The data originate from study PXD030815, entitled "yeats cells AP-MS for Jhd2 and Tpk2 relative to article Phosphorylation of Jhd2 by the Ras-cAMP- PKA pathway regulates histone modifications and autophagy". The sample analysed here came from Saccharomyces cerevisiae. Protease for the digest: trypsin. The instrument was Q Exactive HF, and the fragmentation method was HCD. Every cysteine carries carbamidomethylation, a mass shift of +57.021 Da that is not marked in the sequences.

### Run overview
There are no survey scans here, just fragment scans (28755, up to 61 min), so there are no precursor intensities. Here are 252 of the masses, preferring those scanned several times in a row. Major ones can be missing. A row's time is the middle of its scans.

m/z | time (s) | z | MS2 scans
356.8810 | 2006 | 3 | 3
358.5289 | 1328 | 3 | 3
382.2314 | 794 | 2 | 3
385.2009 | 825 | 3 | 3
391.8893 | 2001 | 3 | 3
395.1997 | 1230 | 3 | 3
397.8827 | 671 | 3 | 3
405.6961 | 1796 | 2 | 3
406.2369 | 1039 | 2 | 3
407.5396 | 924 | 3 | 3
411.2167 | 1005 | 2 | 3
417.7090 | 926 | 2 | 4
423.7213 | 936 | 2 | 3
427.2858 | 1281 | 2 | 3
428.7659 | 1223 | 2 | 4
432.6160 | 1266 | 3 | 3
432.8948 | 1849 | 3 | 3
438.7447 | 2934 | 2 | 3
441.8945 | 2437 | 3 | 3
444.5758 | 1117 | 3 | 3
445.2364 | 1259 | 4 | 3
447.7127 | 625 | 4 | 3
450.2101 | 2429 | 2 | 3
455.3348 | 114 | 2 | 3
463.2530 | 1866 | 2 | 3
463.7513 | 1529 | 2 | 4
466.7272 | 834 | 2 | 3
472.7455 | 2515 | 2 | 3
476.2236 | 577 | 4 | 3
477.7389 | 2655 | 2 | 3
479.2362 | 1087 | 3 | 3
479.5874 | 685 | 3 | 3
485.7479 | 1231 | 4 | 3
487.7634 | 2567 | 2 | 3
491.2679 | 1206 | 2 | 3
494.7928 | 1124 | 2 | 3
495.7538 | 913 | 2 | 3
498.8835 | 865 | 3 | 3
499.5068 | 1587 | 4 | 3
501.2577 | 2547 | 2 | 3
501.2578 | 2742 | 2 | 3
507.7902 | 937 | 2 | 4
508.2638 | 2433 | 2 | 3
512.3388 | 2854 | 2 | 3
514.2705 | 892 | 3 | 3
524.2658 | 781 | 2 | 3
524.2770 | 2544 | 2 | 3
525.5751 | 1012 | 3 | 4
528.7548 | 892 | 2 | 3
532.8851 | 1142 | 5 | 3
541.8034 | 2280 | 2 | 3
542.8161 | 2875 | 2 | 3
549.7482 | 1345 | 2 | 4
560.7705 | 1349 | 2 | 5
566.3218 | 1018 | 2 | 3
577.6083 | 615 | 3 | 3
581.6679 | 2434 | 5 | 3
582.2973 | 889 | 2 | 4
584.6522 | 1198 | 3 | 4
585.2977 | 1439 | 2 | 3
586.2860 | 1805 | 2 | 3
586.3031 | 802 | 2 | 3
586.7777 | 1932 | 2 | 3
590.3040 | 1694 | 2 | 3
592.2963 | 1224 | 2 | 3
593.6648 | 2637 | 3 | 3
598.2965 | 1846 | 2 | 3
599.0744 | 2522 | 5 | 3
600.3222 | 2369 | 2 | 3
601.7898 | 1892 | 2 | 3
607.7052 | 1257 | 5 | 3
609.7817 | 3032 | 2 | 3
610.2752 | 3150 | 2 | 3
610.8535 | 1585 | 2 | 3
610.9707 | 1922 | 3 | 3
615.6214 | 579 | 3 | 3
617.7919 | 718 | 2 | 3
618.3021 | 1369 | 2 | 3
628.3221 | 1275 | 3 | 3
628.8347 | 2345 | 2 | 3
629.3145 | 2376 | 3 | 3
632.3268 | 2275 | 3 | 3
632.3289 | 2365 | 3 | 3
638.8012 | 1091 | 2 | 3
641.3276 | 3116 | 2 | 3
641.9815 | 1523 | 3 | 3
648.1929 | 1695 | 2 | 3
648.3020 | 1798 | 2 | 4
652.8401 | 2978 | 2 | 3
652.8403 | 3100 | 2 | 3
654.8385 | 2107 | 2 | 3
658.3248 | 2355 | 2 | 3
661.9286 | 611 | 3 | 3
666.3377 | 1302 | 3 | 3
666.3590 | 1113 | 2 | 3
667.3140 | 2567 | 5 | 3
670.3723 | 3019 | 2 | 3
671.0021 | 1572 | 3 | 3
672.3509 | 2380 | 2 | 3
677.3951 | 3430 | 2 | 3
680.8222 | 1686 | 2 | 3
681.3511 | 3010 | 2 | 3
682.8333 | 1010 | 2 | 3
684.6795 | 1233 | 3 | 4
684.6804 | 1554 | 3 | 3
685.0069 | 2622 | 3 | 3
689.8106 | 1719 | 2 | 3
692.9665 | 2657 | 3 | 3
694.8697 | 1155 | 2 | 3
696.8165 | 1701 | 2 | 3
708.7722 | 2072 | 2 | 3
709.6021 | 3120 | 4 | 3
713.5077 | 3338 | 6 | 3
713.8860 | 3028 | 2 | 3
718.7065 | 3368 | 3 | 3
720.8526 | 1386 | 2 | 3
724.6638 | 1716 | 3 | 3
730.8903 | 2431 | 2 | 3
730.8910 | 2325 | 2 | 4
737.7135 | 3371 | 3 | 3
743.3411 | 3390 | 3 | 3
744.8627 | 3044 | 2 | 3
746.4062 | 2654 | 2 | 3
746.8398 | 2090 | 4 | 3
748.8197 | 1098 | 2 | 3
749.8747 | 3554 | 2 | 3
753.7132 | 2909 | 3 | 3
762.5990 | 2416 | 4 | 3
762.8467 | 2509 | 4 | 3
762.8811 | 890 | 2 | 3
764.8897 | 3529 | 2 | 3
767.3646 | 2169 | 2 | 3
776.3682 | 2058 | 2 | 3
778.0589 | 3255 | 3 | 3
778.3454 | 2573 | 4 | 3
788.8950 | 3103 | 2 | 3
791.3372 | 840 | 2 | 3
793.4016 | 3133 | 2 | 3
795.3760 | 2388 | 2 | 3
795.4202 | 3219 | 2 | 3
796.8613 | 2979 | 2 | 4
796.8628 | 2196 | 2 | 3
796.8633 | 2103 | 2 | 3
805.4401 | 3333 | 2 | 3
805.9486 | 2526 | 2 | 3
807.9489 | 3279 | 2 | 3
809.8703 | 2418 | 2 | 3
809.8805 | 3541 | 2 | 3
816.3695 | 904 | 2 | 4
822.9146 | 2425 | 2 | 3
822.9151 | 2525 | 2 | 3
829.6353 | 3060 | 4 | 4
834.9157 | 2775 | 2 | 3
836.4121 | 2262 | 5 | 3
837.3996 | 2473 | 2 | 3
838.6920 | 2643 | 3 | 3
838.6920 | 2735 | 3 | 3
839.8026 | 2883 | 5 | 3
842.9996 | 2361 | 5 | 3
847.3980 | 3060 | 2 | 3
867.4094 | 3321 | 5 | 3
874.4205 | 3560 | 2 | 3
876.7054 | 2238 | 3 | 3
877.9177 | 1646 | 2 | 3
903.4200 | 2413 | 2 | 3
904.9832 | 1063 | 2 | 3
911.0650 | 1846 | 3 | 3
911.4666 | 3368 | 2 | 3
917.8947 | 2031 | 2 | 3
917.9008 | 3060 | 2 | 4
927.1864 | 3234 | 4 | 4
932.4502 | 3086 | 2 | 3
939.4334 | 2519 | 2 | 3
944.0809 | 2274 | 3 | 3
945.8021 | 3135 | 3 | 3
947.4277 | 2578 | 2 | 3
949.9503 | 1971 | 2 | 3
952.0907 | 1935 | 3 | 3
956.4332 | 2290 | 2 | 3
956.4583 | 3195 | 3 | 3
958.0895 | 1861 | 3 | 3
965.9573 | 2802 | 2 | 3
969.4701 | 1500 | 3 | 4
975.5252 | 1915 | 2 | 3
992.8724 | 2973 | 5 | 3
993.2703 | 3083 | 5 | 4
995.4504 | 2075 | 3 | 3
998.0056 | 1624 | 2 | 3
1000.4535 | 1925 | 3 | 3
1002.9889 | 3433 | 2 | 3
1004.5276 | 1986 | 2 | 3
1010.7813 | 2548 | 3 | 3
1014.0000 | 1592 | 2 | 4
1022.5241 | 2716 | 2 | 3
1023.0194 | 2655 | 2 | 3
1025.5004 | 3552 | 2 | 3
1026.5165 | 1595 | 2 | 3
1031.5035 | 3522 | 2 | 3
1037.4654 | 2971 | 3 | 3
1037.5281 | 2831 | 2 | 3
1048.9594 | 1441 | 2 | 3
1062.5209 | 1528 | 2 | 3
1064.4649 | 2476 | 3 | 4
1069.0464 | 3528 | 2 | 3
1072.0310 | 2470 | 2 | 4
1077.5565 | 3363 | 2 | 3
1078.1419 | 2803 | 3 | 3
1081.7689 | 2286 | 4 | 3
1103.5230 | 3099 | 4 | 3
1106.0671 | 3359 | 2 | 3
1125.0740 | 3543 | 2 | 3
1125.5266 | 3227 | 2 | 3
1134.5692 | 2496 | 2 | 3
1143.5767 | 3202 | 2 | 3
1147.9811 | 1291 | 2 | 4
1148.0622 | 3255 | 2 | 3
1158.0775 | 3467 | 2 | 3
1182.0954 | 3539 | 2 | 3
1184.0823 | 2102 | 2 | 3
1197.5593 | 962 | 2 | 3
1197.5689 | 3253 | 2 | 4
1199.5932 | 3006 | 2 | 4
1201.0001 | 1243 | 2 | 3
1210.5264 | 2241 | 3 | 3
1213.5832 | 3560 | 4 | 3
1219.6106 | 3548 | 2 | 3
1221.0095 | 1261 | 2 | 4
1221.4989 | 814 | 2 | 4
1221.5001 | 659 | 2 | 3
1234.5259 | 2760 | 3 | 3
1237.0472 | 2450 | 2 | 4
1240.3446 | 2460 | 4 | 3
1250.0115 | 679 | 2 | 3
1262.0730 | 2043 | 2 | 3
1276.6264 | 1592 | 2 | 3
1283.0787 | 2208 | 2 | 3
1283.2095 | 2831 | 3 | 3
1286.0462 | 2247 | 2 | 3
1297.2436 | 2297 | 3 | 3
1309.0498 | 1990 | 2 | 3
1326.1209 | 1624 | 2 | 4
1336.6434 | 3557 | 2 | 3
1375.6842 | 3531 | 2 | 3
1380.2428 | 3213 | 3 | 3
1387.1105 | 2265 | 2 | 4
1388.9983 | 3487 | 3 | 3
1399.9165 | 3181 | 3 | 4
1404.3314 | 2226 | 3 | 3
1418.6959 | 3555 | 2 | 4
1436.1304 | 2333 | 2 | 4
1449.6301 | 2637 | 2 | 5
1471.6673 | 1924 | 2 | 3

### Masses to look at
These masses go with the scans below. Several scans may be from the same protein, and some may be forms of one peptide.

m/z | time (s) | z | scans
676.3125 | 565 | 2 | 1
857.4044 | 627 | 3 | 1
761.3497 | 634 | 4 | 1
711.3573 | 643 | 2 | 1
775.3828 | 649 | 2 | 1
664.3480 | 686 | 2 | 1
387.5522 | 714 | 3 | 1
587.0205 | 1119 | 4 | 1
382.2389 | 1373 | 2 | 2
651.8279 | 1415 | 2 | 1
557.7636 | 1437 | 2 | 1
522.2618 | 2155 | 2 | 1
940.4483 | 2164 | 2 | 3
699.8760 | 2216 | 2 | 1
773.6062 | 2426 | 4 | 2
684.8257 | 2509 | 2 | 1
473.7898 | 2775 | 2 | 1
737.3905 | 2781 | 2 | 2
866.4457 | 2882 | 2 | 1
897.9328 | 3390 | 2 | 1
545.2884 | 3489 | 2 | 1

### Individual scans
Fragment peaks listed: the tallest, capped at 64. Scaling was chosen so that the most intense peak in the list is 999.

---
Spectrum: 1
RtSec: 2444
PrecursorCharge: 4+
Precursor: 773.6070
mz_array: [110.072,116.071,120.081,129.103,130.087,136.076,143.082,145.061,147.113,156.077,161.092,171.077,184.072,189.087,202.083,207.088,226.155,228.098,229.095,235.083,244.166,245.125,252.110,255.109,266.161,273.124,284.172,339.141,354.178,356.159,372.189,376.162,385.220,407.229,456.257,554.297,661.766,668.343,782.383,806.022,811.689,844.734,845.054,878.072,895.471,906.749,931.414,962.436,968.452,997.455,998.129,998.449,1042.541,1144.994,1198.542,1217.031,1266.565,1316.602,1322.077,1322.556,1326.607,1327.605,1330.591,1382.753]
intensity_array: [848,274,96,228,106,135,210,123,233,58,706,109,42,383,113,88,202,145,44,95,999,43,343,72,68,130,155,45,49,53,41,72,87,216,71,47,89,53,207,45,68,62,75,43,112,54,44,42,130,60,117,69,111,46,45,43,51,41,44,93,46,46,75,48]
Best hit: no reliable match

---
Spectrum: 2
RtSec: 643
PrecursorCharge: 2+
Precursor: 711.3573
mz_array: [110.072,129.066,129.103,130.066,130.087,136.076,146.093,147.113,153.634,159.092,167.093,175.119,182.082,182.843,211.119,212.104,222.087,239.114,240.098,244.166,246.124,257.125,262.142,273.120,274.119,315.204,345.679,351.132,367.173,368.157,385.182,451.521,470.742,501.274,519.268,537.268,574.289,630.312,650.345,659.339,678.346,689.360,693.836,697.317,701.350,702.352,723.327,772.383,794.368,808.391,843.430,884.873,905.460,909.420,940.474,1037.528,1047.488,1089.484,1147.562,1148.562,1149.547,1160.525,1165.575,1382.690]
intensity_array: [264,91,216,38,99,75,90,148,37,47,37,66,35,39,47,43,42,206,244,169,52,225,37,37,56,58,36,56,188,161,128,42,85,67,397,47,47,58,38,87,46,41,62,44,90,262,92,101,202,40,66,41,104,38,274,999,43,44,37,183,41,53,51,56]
Best hit: QQQPPAAAEGEAPK (prob. 99%)
Labelled peaks: 129.103 y1-H2O, 130.087 y1-NH3, 147.113 y1, 239.114 b2-H2O, 240.098 b2-NH3, 244.166 y2, 257.125 b2, 315.204 y3, 367.173 b3-H2O, 368.157 b3-NH3, 385.182 b3, 470.742 y10(2+), 519.268 y11(2+), 537.268 internal-PPAAAE, 574.289 y12-H2O(2+), 630.312 y6, 701.350 y7, 702.352 precursor-H2O(2+), 772.383 y8, 843.430 y9, 940.474 y10, 1037.528 y11, 1148.562 y12-NH3, 1160.525 b12-H2O

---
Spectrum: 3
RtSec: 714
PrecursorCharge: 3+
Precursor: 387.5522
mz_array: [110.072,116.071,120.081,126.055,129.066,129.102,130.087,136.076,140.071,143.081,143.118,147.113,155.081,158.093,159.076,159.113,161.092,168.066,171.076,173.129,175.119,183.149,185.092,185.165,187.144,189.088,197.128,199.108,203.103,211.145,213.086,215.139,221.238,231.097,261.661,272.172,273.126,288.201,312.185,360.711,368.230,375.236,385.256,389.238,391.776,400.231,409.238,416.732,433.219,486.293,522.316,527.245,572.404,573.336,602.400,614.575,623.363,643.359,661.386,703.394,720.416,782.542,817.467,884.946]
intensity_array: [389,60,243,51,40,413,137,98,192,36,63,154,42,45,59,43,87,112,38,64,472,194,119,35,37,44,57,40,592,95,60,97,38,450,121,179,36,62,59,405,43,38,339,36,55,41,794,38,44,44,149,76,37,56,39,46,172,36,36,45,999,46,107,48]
Best hit: TELPPTHPIR (prob. 99%)
Labelled peaks: 110.072 imm H, 158.093 y1-NH3, 175.119 y1, 183.149 internal-LP-CO, 199.108 internal-PT, 203.103 a2, 211.145 internal-LP, 213.086 b2-H2O, 231.097 b2, 261.661 y4(2+), 288.201 y2, 312.185 y5(2+), 360.711 y6(2+), 368.230 y3-NH3, 385.256 y3, 400.231 y7-H2O(2+), 409.238 y7(2+), 433.219 internal-PPTH, 522.316 y4, 623.363 y5, 643.359 internal-PPTHPI, 703.394 y6-NH3, 720.416 y6, 817.467 y7

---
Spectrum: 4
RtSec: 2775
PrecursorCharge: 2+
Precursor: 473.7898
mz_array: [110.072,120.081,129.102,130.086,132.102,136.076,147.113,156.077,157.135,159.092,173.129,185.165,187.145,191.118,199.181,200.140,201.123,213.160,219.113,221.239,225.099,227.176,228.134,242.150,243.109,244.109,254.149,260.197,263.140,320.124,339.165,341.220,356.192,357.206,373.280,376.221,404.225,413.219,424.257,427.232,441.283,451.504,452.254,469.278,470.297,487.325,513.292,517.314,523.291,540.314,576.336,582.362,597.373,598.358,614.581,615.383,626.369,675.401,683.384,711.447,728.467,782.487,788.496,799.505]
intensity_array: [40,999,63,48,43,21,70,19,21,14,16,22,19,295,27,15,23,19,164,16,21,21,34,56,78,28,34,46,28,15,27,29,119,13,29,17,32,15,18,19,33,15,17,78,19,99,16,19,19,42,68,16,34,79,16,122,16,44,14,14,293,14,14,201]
Best hit: FALQNLLK (prob. 99%)
Labelled peaks: 120.081 imm F, 129.102 y1-H2O, 130.086 y1-NH3, 147.113 y1, 191.118 a2, 199.181 internal-LL-CO, 200.140 internal-NL-CO, 219.113 b2, 227.176 internal-LL, 228.134 internal-NL, 242.150 internal-LQ, 243.109 internal-QN, 260.197 y2, 341.220 internal-NLL, 356.192 internal-LQN, 373.280 y3, 427.232 internal-ALQN, 469.278 internal-LQNL, 470.297 y4-NH3, 487.325 y4, 598.358 y5-NH3, 615.383 y5, 711.447 y6-NH3, 728.467 y6, 799.505 y7

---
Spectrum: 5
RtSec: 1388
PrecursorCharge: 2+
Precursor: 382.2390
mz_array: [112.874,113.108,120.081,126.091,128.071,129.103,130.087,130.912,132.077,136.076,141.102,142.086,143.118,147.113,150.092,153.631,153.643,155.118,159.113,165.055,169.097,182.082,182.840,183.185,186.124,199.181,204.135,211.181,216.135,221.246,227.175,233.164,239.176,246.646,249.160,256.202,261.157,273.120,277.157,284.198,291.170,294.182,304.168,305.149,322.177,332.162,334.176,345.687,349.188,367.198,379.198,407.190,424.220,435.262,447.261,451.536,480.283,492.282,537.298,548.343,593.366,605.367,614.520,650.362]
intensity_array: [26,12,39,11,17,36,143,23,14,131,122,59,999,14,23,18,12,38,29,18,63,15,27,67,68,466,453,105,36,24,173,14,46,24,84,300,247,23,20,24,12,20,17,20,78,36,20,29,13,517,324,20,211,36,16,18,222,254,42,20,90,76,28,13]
Best hit: LLGYLGK (prob. 95%)
Labelled peaks: 129.103 y1-H2O, 130.087 y1-NH3, 136.076 imm Y, 147.113 y1, 186.124 y2-H2O, 199.181 a2, 204.135 y2, 227.175 b2, 256.202 a3, 284.198 b3, 334.176 internal-LGY, 447.261 b4, 480.283 y4

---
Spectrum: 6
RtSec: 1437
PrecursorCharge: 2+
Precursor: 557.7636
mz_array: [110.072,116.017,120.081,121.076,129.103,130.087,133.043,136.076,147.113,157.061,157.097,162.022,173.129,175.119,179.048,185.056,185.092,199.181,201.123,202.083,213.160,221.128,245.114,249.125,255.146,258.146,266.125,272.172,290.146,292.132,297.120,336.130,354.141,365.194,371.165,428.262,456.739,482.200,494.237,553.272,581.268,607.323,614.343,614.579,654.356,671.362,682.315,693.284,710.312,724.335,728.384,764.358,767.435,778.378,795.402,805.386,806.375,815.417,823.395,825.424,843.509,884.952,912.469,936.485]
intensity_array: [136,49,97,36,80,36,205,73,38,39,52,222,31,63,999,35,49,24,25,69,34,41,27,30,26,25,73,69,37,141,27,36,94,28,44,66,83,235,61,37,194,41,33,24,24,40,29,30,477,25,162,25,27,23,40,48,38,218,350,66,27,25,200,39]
Best hit: SEHQVELIC (prob. 99%)
Labelled peaks: 110.072 imm H, 133.043 imm C(cam), 179.048 y1, 266.125 internal-HQ, 292.132 y2, 336.130 b3-H2O, 354.141 b3, 365.194 internal-HQV, 482.200 b4, 494.237 internal-EHQV, 553.272 a5, 581.268 b5, 682.315 a6, 693.284 b6-NH3, 710.312 b6, 795.402 a7, 805.386 b7-H2O, 806.375 b7-NH3, 823.395 b7, 936.485 b8

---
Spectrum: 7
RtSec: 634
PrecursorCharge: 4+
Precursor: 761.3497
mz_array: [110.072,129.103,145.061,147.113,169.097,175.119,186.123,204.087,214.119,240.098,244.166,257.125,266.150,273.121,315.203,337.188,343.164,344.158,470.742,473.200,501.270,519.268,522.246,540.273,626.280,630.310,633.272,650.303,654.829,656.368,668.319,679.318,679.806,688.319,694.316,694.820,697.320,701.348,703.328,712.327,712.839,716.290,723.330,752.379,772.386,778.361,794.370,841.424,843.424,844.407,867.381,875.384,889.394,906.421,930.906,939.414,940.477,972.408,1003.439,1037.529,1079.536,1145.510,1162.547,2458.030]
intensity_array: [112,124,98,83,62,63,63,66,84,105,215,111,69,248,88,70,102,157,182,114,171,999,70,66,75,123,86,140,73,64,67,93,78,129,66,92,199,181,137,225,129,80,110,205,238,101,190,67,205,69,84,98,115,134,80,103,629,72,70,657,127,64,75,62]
Against scan 2, this peptide measures about 1620.67 Da heavier. The peaks in common include scan 2's y6, y7, y8, y9, y10, y10(2+), y11 and y11(2+).
Best hit: SGQAEDQQQQQQHQQQQPPAAAEGEAPK (prob. 99%)
Labelled peaks: 110.072 imm H, 129.103 y1-H2O, 145.061 b2, 147.113 y1, 169.097 internal-PA, 214.119 internal-AAA, 244.166 y2, 257.125 internal-QQ, 266.150 internal-PPA, 273.121 b3, 315.203 y3, 337.188 internal-PPAA, 343.164 internal-AAAE, 344.158 b4, 470.742 y10(2+), 473.200 b5, 501.270 y5, 519.268 y11(2+), 522.246 internal-QQQH, 630.310 y6, 701.348 y7, 716.290 b7, 772.386 y8, 843.424 y9, 875.384 b15(2+), 930.906 b16-NH3(2+), 939.414 b16(2+), 940.477 y10, 972.408 b9, 1003.439 b17(2+), 1037.529 y11

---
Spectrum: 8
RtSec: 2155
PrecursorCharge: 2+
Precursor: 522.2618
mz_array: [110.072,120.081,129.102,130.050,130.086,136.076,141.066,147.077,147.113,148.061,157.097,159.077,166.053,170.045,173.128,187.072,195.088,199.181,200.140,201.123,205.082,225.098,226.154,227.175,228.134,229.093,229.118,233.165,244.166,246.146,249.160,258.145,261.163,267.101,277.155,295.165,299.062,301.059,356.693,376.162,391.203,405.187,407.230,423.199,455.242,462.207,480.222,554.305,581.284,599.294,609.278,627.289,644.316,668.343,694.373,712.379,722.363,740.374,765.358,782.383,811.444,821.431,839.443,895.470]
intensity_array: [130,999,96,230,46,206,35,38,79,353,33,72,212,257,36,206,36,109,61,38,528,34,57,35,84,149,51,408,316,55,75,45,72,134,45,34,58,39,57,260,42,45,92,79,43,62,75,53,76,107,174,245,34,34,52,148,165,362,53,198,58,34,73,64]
Best hit: EGVHGFLVGE (prob. 99%)
Labelled peaks: 110.072 imm H, 120.081 imm F, 129.102 internal-GV-CO, 130.050 y1-H2O, 148.061 y1, 157.097 internal-GV, 159.077 a2, 187.072 b2, 195.088 internal-HG, 205.082 y2, 258.145 a3, 405.187 b4-H2O, 423.199 b4, 455.242 internal-HGFL, 462.207 b5-H2O, 480.222 b5, 599.294 a6, 609.278 b6-H2O, 627.289 b6, 712.379 a7, 722.363 b7-H2O, 740.374 b7, 811.444 a8, 821.431 b8-H2O, 839.443 b8

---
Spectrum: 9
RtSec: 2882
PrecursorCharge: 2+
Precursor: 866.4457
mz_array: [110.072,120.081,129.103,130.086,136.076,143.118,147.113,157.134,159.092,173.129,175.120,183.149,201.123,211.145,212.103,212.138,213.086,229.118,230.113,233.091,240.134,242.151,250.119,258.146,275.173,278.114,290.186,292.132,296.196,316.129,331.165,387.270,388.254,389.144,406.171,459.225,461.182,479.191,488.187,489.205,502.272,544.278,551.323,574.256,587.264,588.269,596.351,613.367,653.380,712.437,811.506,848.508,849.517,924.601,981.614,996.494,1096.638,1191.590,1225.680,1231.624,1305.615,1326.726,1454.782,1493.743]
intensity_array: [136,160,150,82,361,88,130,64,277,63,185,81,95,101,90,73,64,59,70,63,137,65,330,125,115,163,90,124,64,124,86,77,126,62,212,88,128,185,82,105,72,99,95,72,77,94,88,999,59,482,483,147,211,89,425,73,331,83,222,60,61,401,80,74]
Best hit: NYQTEDGLVVPEVLR (prob. 99%)
Labelled peaks: 136.076 imm Y, 175.120 y1, 201.123 internal-EV-CO, 212.103 internal-QT-H2O, 229.118 internal-EV, 230.113 internal-QT, 250.119 a2, 278.114 b2, 292.132 internal-YQ, 296.196 internal-VVP, 387.270 y3, 389.144 b3-NH3, 406.171 b3, 489.205 b4-H2O, 613.367 y5, 712.437 y6, 811.506 y7, 981.614 y9, 1096.638 y10, 1225.680 y11, 1326.726 y12, 1454.782 y13

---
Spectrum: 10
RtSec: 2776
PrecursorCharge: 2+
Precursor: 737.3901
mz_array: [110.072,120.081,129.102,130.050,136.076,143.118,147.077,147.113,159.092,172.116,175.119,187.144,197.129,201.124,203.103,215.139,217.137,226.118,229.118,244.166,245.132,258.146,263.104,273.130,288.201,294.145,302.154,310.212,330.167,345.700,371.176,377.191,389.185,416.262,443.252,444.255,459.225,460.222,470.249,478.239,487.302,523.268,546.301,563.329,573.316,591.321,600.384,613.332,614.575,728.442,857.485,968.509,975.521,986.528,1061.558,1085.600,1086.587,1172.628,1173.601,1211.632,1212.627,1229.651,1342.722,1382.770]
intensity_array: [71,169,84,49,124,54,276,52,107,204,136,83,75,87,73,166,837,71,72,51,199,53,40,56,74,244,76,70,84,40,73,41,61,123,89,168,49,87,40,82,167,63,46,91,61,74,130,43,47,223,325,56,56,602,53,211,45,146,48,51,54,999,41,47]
Best hit: MIGSVEEQLAQLR (prob. 99%)
Labelled peaks: 175.119 y1, 201.124 internal-VE-CO, 217.137 a2, 229.118 internal-VE, 245.132 b2, 258.146 internal-IGS, 288.201 y2, 302.154 b3, 371.176 b4-H2O, 389.185 b4, 416.262 y3, 487.302 y4, 600.384 y5, 728.442 y6, 857.485 y7, 968.509 y8-H2O, 986.528 y8, 1085.600 y9, 1172.628 y10, 1211.632 y11-H2O, 1212.627 y11-NH3, 1229.651 y11, 1342.722 y12

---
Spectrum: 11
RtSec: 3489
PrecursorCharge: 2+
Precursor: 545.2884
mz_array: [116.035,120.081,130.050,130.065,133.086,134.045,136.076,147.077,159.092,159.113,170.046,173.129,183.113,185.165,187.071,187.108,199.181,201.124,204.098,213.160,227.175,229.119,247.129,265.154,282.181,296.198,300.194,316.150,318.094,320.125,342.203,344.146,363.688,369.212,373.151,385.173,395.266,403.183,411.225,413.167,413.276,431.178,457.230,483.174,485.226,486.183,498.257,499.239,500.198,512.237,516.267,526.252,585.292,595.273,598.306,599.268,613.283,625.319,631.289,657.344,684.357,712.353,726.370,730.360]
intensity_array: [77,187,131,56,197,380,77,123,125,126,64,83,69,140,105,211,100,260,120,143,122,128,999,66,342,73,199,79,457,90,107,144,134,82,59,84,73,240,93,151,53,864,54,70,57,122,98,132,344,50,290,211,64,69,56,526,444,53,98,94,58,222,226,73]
Best hit: ISDDILSVLD (prob. 99%)
Labelled peaks: 116.035 y1-H2O, 134.045 y1, 173.129 a2, 183.113 b2-H2O, 201.124 b2, 229.119 y2-H2O, 247.129 y2, 282.181 internal-LSV-H2O, 300.194 internal-LSV, 316.150 b3, 318.094 internal-SDD, 342.203 internal-DIL, 344.146 internal-DDI, 403.183 a4, 413.167 b4-H2O, 413.276 internal-ILSV, 431.178 b4, 457.230 internal-DDIL, 526.252 b5-H2O, 657.344 b6, 726.370 b7-H2O

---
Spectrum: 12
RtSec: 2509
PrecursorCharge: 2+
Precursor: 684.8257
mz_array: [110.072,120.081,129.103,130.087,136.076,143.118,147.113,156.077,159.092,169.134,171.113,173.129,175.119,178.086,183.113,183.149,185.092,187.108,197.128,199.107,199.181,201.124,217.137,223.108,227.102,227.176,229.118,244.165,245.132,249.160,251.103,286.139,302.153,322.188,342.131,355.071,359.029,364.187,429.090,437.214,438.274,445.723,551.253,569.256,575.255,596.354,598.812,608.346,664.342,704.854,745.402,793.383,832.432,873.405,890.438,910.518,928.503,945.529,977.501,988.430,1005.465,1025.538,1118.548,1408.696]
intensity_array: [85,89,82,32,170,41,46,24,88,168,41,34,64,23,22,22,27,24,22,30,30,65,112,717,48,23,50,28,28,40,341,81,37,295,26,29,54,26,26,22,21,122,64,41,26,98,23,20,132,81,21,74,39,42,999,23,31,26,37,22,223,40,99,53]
Best hit: SYIDPEINDFR (prob. 99%)
Labelled peaks: 120.081 imm F, 136.076 imm Y, 175.119 y1, 199.107 internal-PE-CO, 201.124 internal-ID-CO, 223.108 a2, 227.102 internal-PE, 229.118 internal-ID, 251.103 b2, 322.188 y2, 342.131 internal-DPE, 364.187 b3, 437.214 y3, 445.723 y7(2+), 551.253 y4, 569.256 internal-PEIND, 664.342 y5, 793.383 y6, 873.405 y7-NH3, 890.438 y7, 988.430 y8-NH3, 1005.465 y8, 1118.548 y9

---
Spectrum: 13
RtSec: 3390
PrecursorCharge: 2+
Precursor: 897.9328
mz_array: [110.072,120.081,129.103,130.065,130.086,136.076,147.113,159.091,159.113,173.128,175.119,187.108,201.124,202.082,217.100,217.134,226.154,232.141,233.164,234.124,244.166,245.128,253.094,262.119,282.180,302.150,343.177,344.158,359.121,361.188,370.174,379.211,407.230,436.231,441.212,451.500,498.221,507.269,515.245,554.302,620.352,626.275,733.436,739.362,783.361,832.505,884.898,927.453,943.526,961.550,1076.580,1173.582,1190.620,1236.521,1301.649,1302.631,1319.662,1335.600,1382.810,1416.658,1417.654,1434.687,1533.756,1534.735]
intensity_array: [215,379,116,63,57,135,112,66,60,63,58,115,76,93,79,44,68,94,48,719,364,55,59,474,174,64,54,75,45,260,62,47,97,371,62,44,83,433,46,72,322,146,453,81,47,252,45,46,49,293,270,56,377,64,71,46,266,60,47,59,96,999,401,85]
Best hit: NFVDENDEVLLAGFGR (prob. 99%)
Labelled peaks: 120.081 imm F, 175.119 y1, 232.141 y2, 234.124 a2, 262.119 b2, 343.177 b3-H2O, 344.158 b3-NH3, 359.121 internal-DEN, 361.188 b3, 379.211 y3, 436.231 y4, 507.269 y5, 620.352 y6, 733.436 y7, 832.505 y8, 961.550 y9, 1076.580 y10, 1173.582 y11-NH3, 1190.620 y11, 1301.649 y12-H2O, 1302.631 y12-NH3, 1319.662 y12, 1416.658 b13, 1417.654 y13-NH3, 1434.687 y13, 1533.756 y14

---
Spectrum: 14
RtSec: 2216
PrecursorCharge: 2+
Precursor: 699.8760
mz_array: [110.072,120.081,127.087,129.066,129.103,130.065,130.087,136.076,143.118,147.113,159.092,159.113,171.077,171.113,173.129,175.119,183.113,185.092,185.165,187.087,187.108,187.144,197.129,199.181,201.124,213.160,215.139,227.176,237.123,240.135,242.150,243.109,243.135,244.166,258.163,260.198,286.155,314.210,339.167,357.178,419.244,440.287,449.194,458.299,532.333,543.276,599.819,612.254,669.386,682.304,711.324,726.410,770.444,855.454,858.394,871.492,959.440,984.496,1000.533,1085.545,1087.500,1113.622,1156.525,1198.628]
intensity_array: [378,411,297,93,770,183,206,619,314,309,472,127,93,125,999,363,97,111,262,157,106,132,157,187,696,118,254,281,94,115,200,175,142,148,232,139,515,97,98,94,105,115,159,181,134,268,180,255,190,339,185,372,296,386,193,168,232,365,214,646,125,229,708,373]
Best hit: SILTEEGHLMIR (prob. 99%)
Labelled peaks: 110.072 imm H, 173.129 a2, 175.119 y1, 183.113 b2-H2O, 201.124 b2, 314.210 b3, 419.244 y3, 532.333 y4, 543.276 y9(2+), 599.819 y10(2+), 669.386 y5, 726.410 y6, 855.454 y7, 984.496 y8, 1085.545 y9, 1198.628 y10

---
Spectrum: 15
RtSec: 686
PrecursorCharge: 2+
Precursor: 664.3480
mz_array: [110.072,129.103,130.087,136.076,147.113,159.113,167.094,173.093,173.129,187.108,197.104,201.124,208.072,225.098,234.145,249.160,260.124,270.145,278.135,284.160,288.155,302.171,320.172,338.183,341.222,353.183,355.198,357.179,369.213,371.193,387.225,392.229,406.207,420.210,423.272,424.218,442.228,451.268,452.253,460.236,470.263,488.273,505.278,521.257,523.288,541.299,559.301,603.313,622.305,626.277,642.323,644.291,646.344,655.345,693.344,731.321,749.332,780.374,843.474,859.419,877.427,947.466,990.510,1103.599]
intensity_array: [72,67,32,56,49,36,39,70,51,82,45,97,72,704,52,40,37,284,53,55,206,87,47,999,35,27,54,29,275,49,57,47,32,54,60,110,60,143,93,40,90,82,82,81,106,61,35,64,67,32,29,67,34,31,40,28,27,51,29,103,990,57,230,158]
Best hit: SHLIPSATTGESK (prob. 99%)
Labelled peaks: 110.072 imm H, 129.103 y1-H2O, 130.087 y1-NH3, 147.113 y1, 173.093 internal-AT, 197.104 a2, 225.098 b2, 234.145 y2, 260.124 internal-SAT, 320.172 b3-H2O, 338.183 b3, 357.179 internal-PSAT, 369.213 internal-IPSA, 420.210 y4, 423.272 a4, 451.268 b4, 521.257 y5, 622.305 y6, 655.345 precursor-H2O(2+), 693.344 y7, 780.374 y8, 859.419 y9-H2O, 877.427 y9, 990.510 y10, 1103.599 y11

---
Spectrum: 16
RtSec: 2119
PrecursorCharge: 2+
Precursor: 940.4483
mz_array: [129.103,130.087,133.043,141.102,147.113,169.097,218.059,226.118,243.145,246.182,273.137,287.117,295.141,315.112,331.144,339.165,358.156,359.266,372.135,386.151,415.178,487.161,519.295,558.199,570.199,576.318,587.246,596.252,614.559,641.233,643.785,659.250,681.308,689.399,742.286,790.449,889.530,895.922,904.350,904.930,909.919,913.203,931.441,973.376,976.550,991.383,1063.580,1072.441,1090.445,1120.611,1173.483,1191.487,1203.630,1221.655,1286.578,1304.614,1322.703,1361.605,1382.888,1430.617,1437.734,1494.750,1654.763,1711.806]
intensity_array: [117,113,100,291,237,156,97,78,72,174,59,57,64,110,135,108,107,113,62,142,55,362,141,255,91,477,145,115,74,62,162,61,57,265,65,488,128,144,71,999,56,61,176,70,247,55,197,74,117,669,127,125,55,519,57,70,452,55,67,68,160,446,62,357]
Best hit: APGCGDTTGSSVTLGCLVK (prob. 99%)
Labelled peaks: 129.103 y1-H2O, 130.087 y1-NH3, 133.043 imm C(cam), 141.102 a2, 147.113 y1, 169.097 b2, 218.059 internal-GC, 226.118 b3, 246.182 y2, 315.112 internal-PGC, 331.144 internal-LGC, 358.156 a4, 359.266 y3, 372.135 internal-PGCG, 386.151 b4, 487.161 internal-PGCGD, 519.295 y4, 558.199 b6, 576.318 y5, 641.233 b7-H2O, 659.250 b7, 689.399 y6, 742.286 b8-H2O, 790.449 y7, 889.530 y8, 895.922 y18-H2O(2+), 904.350 b10, 904.930 y18(2+), 931.441 precursor-H2O(2+), 973.376 b11-H2O, 976.550 y9, 991.383 b11, 1063.580 y10, 1072.441 b12-H2O, 1090.445 b12, 1120.611 y11, 1173.483 b13-H2O, 1191.487 b13, 1203.630 y12-H2O, 1221.655 y12, 1286.578 b14-H2O, 1322.703 y13, 1361.605 b15, 1437.734 y14, 1494.750 y15, 1654.763 y16, 1711.806 y17

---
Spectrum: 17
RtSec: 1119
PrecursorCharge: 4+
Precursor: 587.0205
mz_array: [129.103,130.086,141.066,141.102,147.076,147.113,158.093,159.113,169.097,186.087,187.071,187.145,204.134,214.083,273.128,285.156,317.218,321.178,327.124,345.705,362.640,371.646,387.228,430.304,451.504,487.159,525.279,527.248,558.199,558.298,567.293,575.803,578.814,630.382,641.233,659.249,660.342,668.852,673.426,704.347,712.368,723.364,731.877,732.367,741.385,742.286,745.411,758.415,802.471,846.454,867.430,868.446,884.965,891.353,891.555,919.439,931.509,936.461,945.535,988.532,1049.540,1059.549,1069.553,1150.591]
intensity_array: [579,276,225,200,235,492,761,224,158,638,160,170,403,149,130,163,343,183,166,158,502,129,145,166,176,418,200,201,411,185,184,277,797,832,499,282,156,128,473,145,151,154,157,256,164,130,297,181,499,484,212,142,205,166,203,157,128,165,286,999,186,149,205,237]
Best hit: no reliable match

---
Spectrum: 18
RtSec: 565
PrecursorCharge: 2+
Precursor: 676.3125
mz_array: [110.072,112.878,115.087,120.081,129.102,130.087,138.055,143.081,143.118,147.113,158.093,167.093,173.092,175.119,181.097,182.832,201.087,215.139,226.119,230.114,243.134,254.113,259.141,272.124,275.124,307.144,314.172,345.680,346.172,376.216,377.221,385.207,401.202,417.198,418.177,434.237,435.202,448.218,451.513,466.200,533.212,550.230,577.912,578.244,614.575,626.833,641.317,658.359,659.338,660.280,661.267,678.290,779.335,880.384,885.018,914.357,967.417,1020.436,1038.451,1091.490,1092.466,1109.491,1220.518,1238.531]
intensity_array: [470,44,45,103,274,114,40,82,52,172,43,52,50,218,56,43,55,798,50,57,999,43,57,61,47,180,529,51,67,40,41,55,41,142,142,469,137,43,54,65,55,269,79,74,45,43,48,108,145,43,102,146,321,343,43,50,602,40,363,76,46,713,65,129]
Best hit: IEAASTTQDQCK (prob. 99%)
Labelled peaks: 115.087 internal-AA-CO, 129.102 y1-H2O, 130.087 y1-NH3, 143.081 internal-AA, 147.113 y1, 173.092 internal-EA-CO, 201.087 internal-EA, 215.139 a2, 230.114 internal-TQ, 243.134 b2, 254.113 internal-EAA-H2O, 272.124 internal-EAA, 307.144 y2, 314.172 b3, 385.207 b4, 418.177 y3-NH3, 435.202 y3, 550.230 y4, 660.280 y5-H2O, 661.267 y5-NH3, 678.290 y5, 779.335 y6, 880.384 y7, 967.417 y8, 1020.436 y9-H2O, 1038.451 y9, 1092.466 y10-NH3, 1109.491 y10, 1220.518 y11-H2O, 1238.531 y11

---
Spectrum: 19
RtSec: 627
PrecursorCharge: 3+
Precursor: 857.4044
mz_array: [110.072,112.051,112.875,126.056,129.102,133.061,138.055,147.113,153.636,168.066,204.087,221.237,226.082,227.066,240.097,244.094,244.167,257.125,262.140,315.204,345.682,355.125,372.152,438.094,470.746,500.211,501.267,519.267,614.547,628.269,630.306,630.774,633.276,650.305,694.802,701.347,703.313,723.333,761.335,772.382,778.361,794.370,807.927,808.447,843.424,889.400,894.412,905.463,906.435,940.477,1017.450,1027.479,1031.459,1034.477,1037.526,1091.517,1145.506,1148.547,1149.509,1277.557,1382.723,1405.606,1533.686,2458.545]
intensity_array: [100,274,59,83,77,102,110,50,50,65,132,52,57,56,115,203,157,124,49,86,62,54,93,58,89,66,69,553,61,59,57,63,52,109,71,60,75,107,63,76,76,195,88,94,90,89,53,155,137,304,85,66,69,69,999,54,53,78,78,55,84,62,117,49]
Compared with scan 7, the neutral mass is about 472.18 Da lighter. Shared peaks include that scan's y6, y7, y8, y9, y10, y10(2+), y11 and y11(2+). Moved by the same mass, divided by the ion's charge: that scan's b16(2+) to 703.313 (b11(2+) here).
Best hit: DQQQQQQHQQQQPPAAAEGEAPK (prob. 99%)
Labelled peaks: 110.072 imm H, 129.102 y1-H2O, 147.113 y1, 226.082 b2-H2O, 227.066 b2-NH3, 244.094 b2, 244.167 y2, 257.125 internal-QQ, 315.204 y3, 355.125 b3-NH3, 372.152 b3, 470.746 y10(2+), 500.211 b4, 501.267 y5, 519.267 y11(2+), 628.269 b5, 630.306 y6, 630.774 b10-NH3(2+), 694.802 b11-NH3(2+), 701.347 y7, 703.313 b11(2+), 772.382 y8, 843.424 y9, 940.477 y10, 1027.479 y19-NH3(2+), 1037.526 y11, 1091.517 y20-NH3(2+), 1148.547 y12-NH3, 1149.509 b9, 1277.557 b10, 1405.606 b11, 1533.686 b12

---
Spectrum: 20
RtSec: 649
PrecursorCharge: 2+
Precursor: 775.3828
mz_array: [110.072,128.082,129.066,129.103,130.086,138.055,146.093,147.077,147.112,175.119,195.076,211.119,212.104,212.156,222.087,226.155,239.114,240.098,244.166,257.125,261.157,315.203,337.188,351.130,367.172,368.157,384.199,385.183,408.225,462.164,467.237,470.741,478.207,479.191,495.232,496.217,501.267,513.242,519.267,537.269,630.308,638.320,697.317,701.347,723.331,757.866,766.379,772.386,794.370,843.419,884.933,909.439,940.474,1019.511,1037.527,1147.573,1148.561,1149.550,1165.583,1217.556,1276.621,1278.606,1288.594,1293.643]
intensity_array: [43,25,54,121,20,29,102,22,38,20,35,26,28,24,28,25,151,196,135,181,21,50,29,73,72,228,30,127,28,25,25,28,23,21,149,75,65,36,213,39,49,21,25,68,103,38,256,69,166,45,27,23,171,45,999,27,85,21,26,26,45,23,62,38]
Against scan 2, the neutral mass is about 128.05 Da heavier. The peaks in common include that scan's y6, y7, y8, y9, y10, y10(2+), y11 and y11(2+).
Best hit: QQQQPPAAAEGEAPK (prob. 99%)
Labelled peaks: 129.103 y1-H2O, 130.086 y1-NH3, 147.112 y1, 226.155 y2-H2O, 239.114 b2-H2O, 240.098 b2-NH3, 244.166 y2, 257.125 b2, 315.203 y3, 337.188 internal-PPAA, 367.172 b3-H2O, 368.157 b3-NH3, 385.183 b3, 408.225 internal-PPAAA, 470.741 y10(2+), 495.232 b4-H2O, 496.217 b4-NH3, 501.267 y5, 513.242 b4, 519.267 y11(2+), 537.269 internal-PPAAAE, 630.308 y6, 638.320 y13-H2O(2+), 701.347 y7, 766.379 precursor-H2O(2+), 772.386 y8, 843.419 y9, 940.474 y10, 1019.511 y11-H2O, 1037.527 y11, 1147.573 y12-H2O, 1148.561 y12-NH3, 1165.583 y12, 1217.556 b12-H2O, 1276.621 y13-NH3, 1288.594 b13-H2O, 1293.643 y13

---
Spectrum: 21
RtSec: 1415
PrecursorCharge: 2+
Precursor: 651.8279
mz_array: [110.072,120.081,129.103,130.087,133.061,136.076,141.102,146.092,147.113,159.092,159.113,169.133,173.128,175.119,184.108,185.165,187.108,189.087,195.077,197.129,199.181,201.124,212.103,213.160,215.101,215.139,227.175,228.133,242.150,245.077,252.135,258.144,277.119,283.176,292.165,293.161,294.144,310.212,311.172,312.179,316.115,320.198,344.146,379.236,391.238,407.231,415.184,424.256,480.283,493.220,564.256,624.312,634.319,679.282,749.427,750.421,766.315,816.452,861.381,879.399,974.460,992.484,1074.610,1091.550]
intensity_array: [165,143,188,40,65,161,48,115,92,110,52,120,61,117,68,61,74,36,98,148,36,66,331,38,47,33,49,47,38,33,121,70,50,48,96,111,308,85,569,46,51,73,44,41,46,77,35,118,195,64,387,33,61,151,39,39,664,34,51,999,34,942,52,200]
Best hit: NPVILSDACASR (prob. 99%)
Labelled peaks: 169.133 internal-PV-CO, 173.128 internal-LS-CO, 175.119 y1, 184.108 a2, 185.165 internal-VI-CO, 195.077 b2-NH3, 197.129 internal-PV, 199.181 internal-IL-CO, 201.124 internal-LS, 212.103 b2, 213.160 internal-VI, 227.175 internal-IL, 283.176 a3, 293.161 b3-H2O, 294.144 b3-NH3, 310.212 internal-PVI, 311.172 b3, 407.231 b4-NH3, 424.256 b4, 493.220 y4, 564.256 y5, 679.282 y6, 766.315 y7, 861.381 y8-H2O, 879.399 y8, 992.484 y9, 1091.550 y10

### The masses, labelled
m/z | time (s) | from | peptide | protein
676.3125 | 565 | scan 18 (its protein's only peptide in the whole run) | IEAASTTQDQCK | RPB8 (rests on one peptide)
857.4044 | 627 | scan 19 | DQQQQQQHQQQQPPAAAEGEAPK | BMH1
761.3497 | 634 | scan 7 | SGQAEDQQQQQQHQQQQPPAAAEGEAPK | BMH1
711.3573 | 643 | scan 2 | QQQPPAAAEGEAPK | BMH1
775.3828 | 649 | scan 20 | QQQQPPAAAEGEAPK | BMH1
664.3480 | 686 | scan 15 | SHLIPSATTGESK | BMH1 (or a close relative)
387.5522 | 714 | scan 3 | TELPPTHPIR | BMH1 (or a close relative)
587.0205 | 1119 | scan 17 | unlabelled | -
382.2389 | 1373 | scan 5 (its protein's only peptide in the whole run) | LLGYLGK | CKA2 (rests on one peptide)
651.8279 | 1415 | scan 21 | NPVILSDACASR | PDC6
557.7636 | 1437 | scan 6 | SEHQVELIC | BMH1
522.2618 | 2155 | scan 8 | EGVHGFLVGE | TRP3
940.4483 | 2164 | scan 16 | APGCGDTTGSSVTLGCLVK | -
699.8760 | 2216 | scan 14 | SILTEEGHLMIR | TRP3
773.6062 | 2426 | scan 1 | unlabelled | -
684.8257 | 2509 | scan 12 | SYIDPEINDFR | VMA8
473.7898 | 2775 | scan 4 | FALQNLLK | PDC6
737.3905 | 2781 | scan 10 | MIGSVEEQLAQLR | KRT14 of Homo sapiens (or a close relative), a contaminant
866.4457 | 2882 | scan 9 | NYQTEDGLVVPEVLR | SES1
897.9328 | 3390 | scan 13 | NFVDENDEVLLAGFGR | RPS23A
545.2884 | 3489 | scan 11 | ISDDILSVLD | BMH1 (or a close relative)

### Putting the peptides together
- Scans 2, 3, 6, 7, 11, 15, 19 and 20: 8 peptides of Protein BMH1 (BMH1, P29311). These scans cover residues 77-85, 98-120, 163-172 and 240-267 of its 267 residues. 3 of the peptides could also come from a close relative.
- Scans 4 and 21: 2 peptides of Pyruvate decarboxylase isozyme 3 (PDC6, P26263). These scans cover residues 213-224 and 328-335 of its 563 residues.
- Scans 8 and 14: 2 peptides of Multifunctional tryptophan biosynthesis protein (TRP3, P00937). These scans cover residues 184-195 and 458-467 of its 484 residues.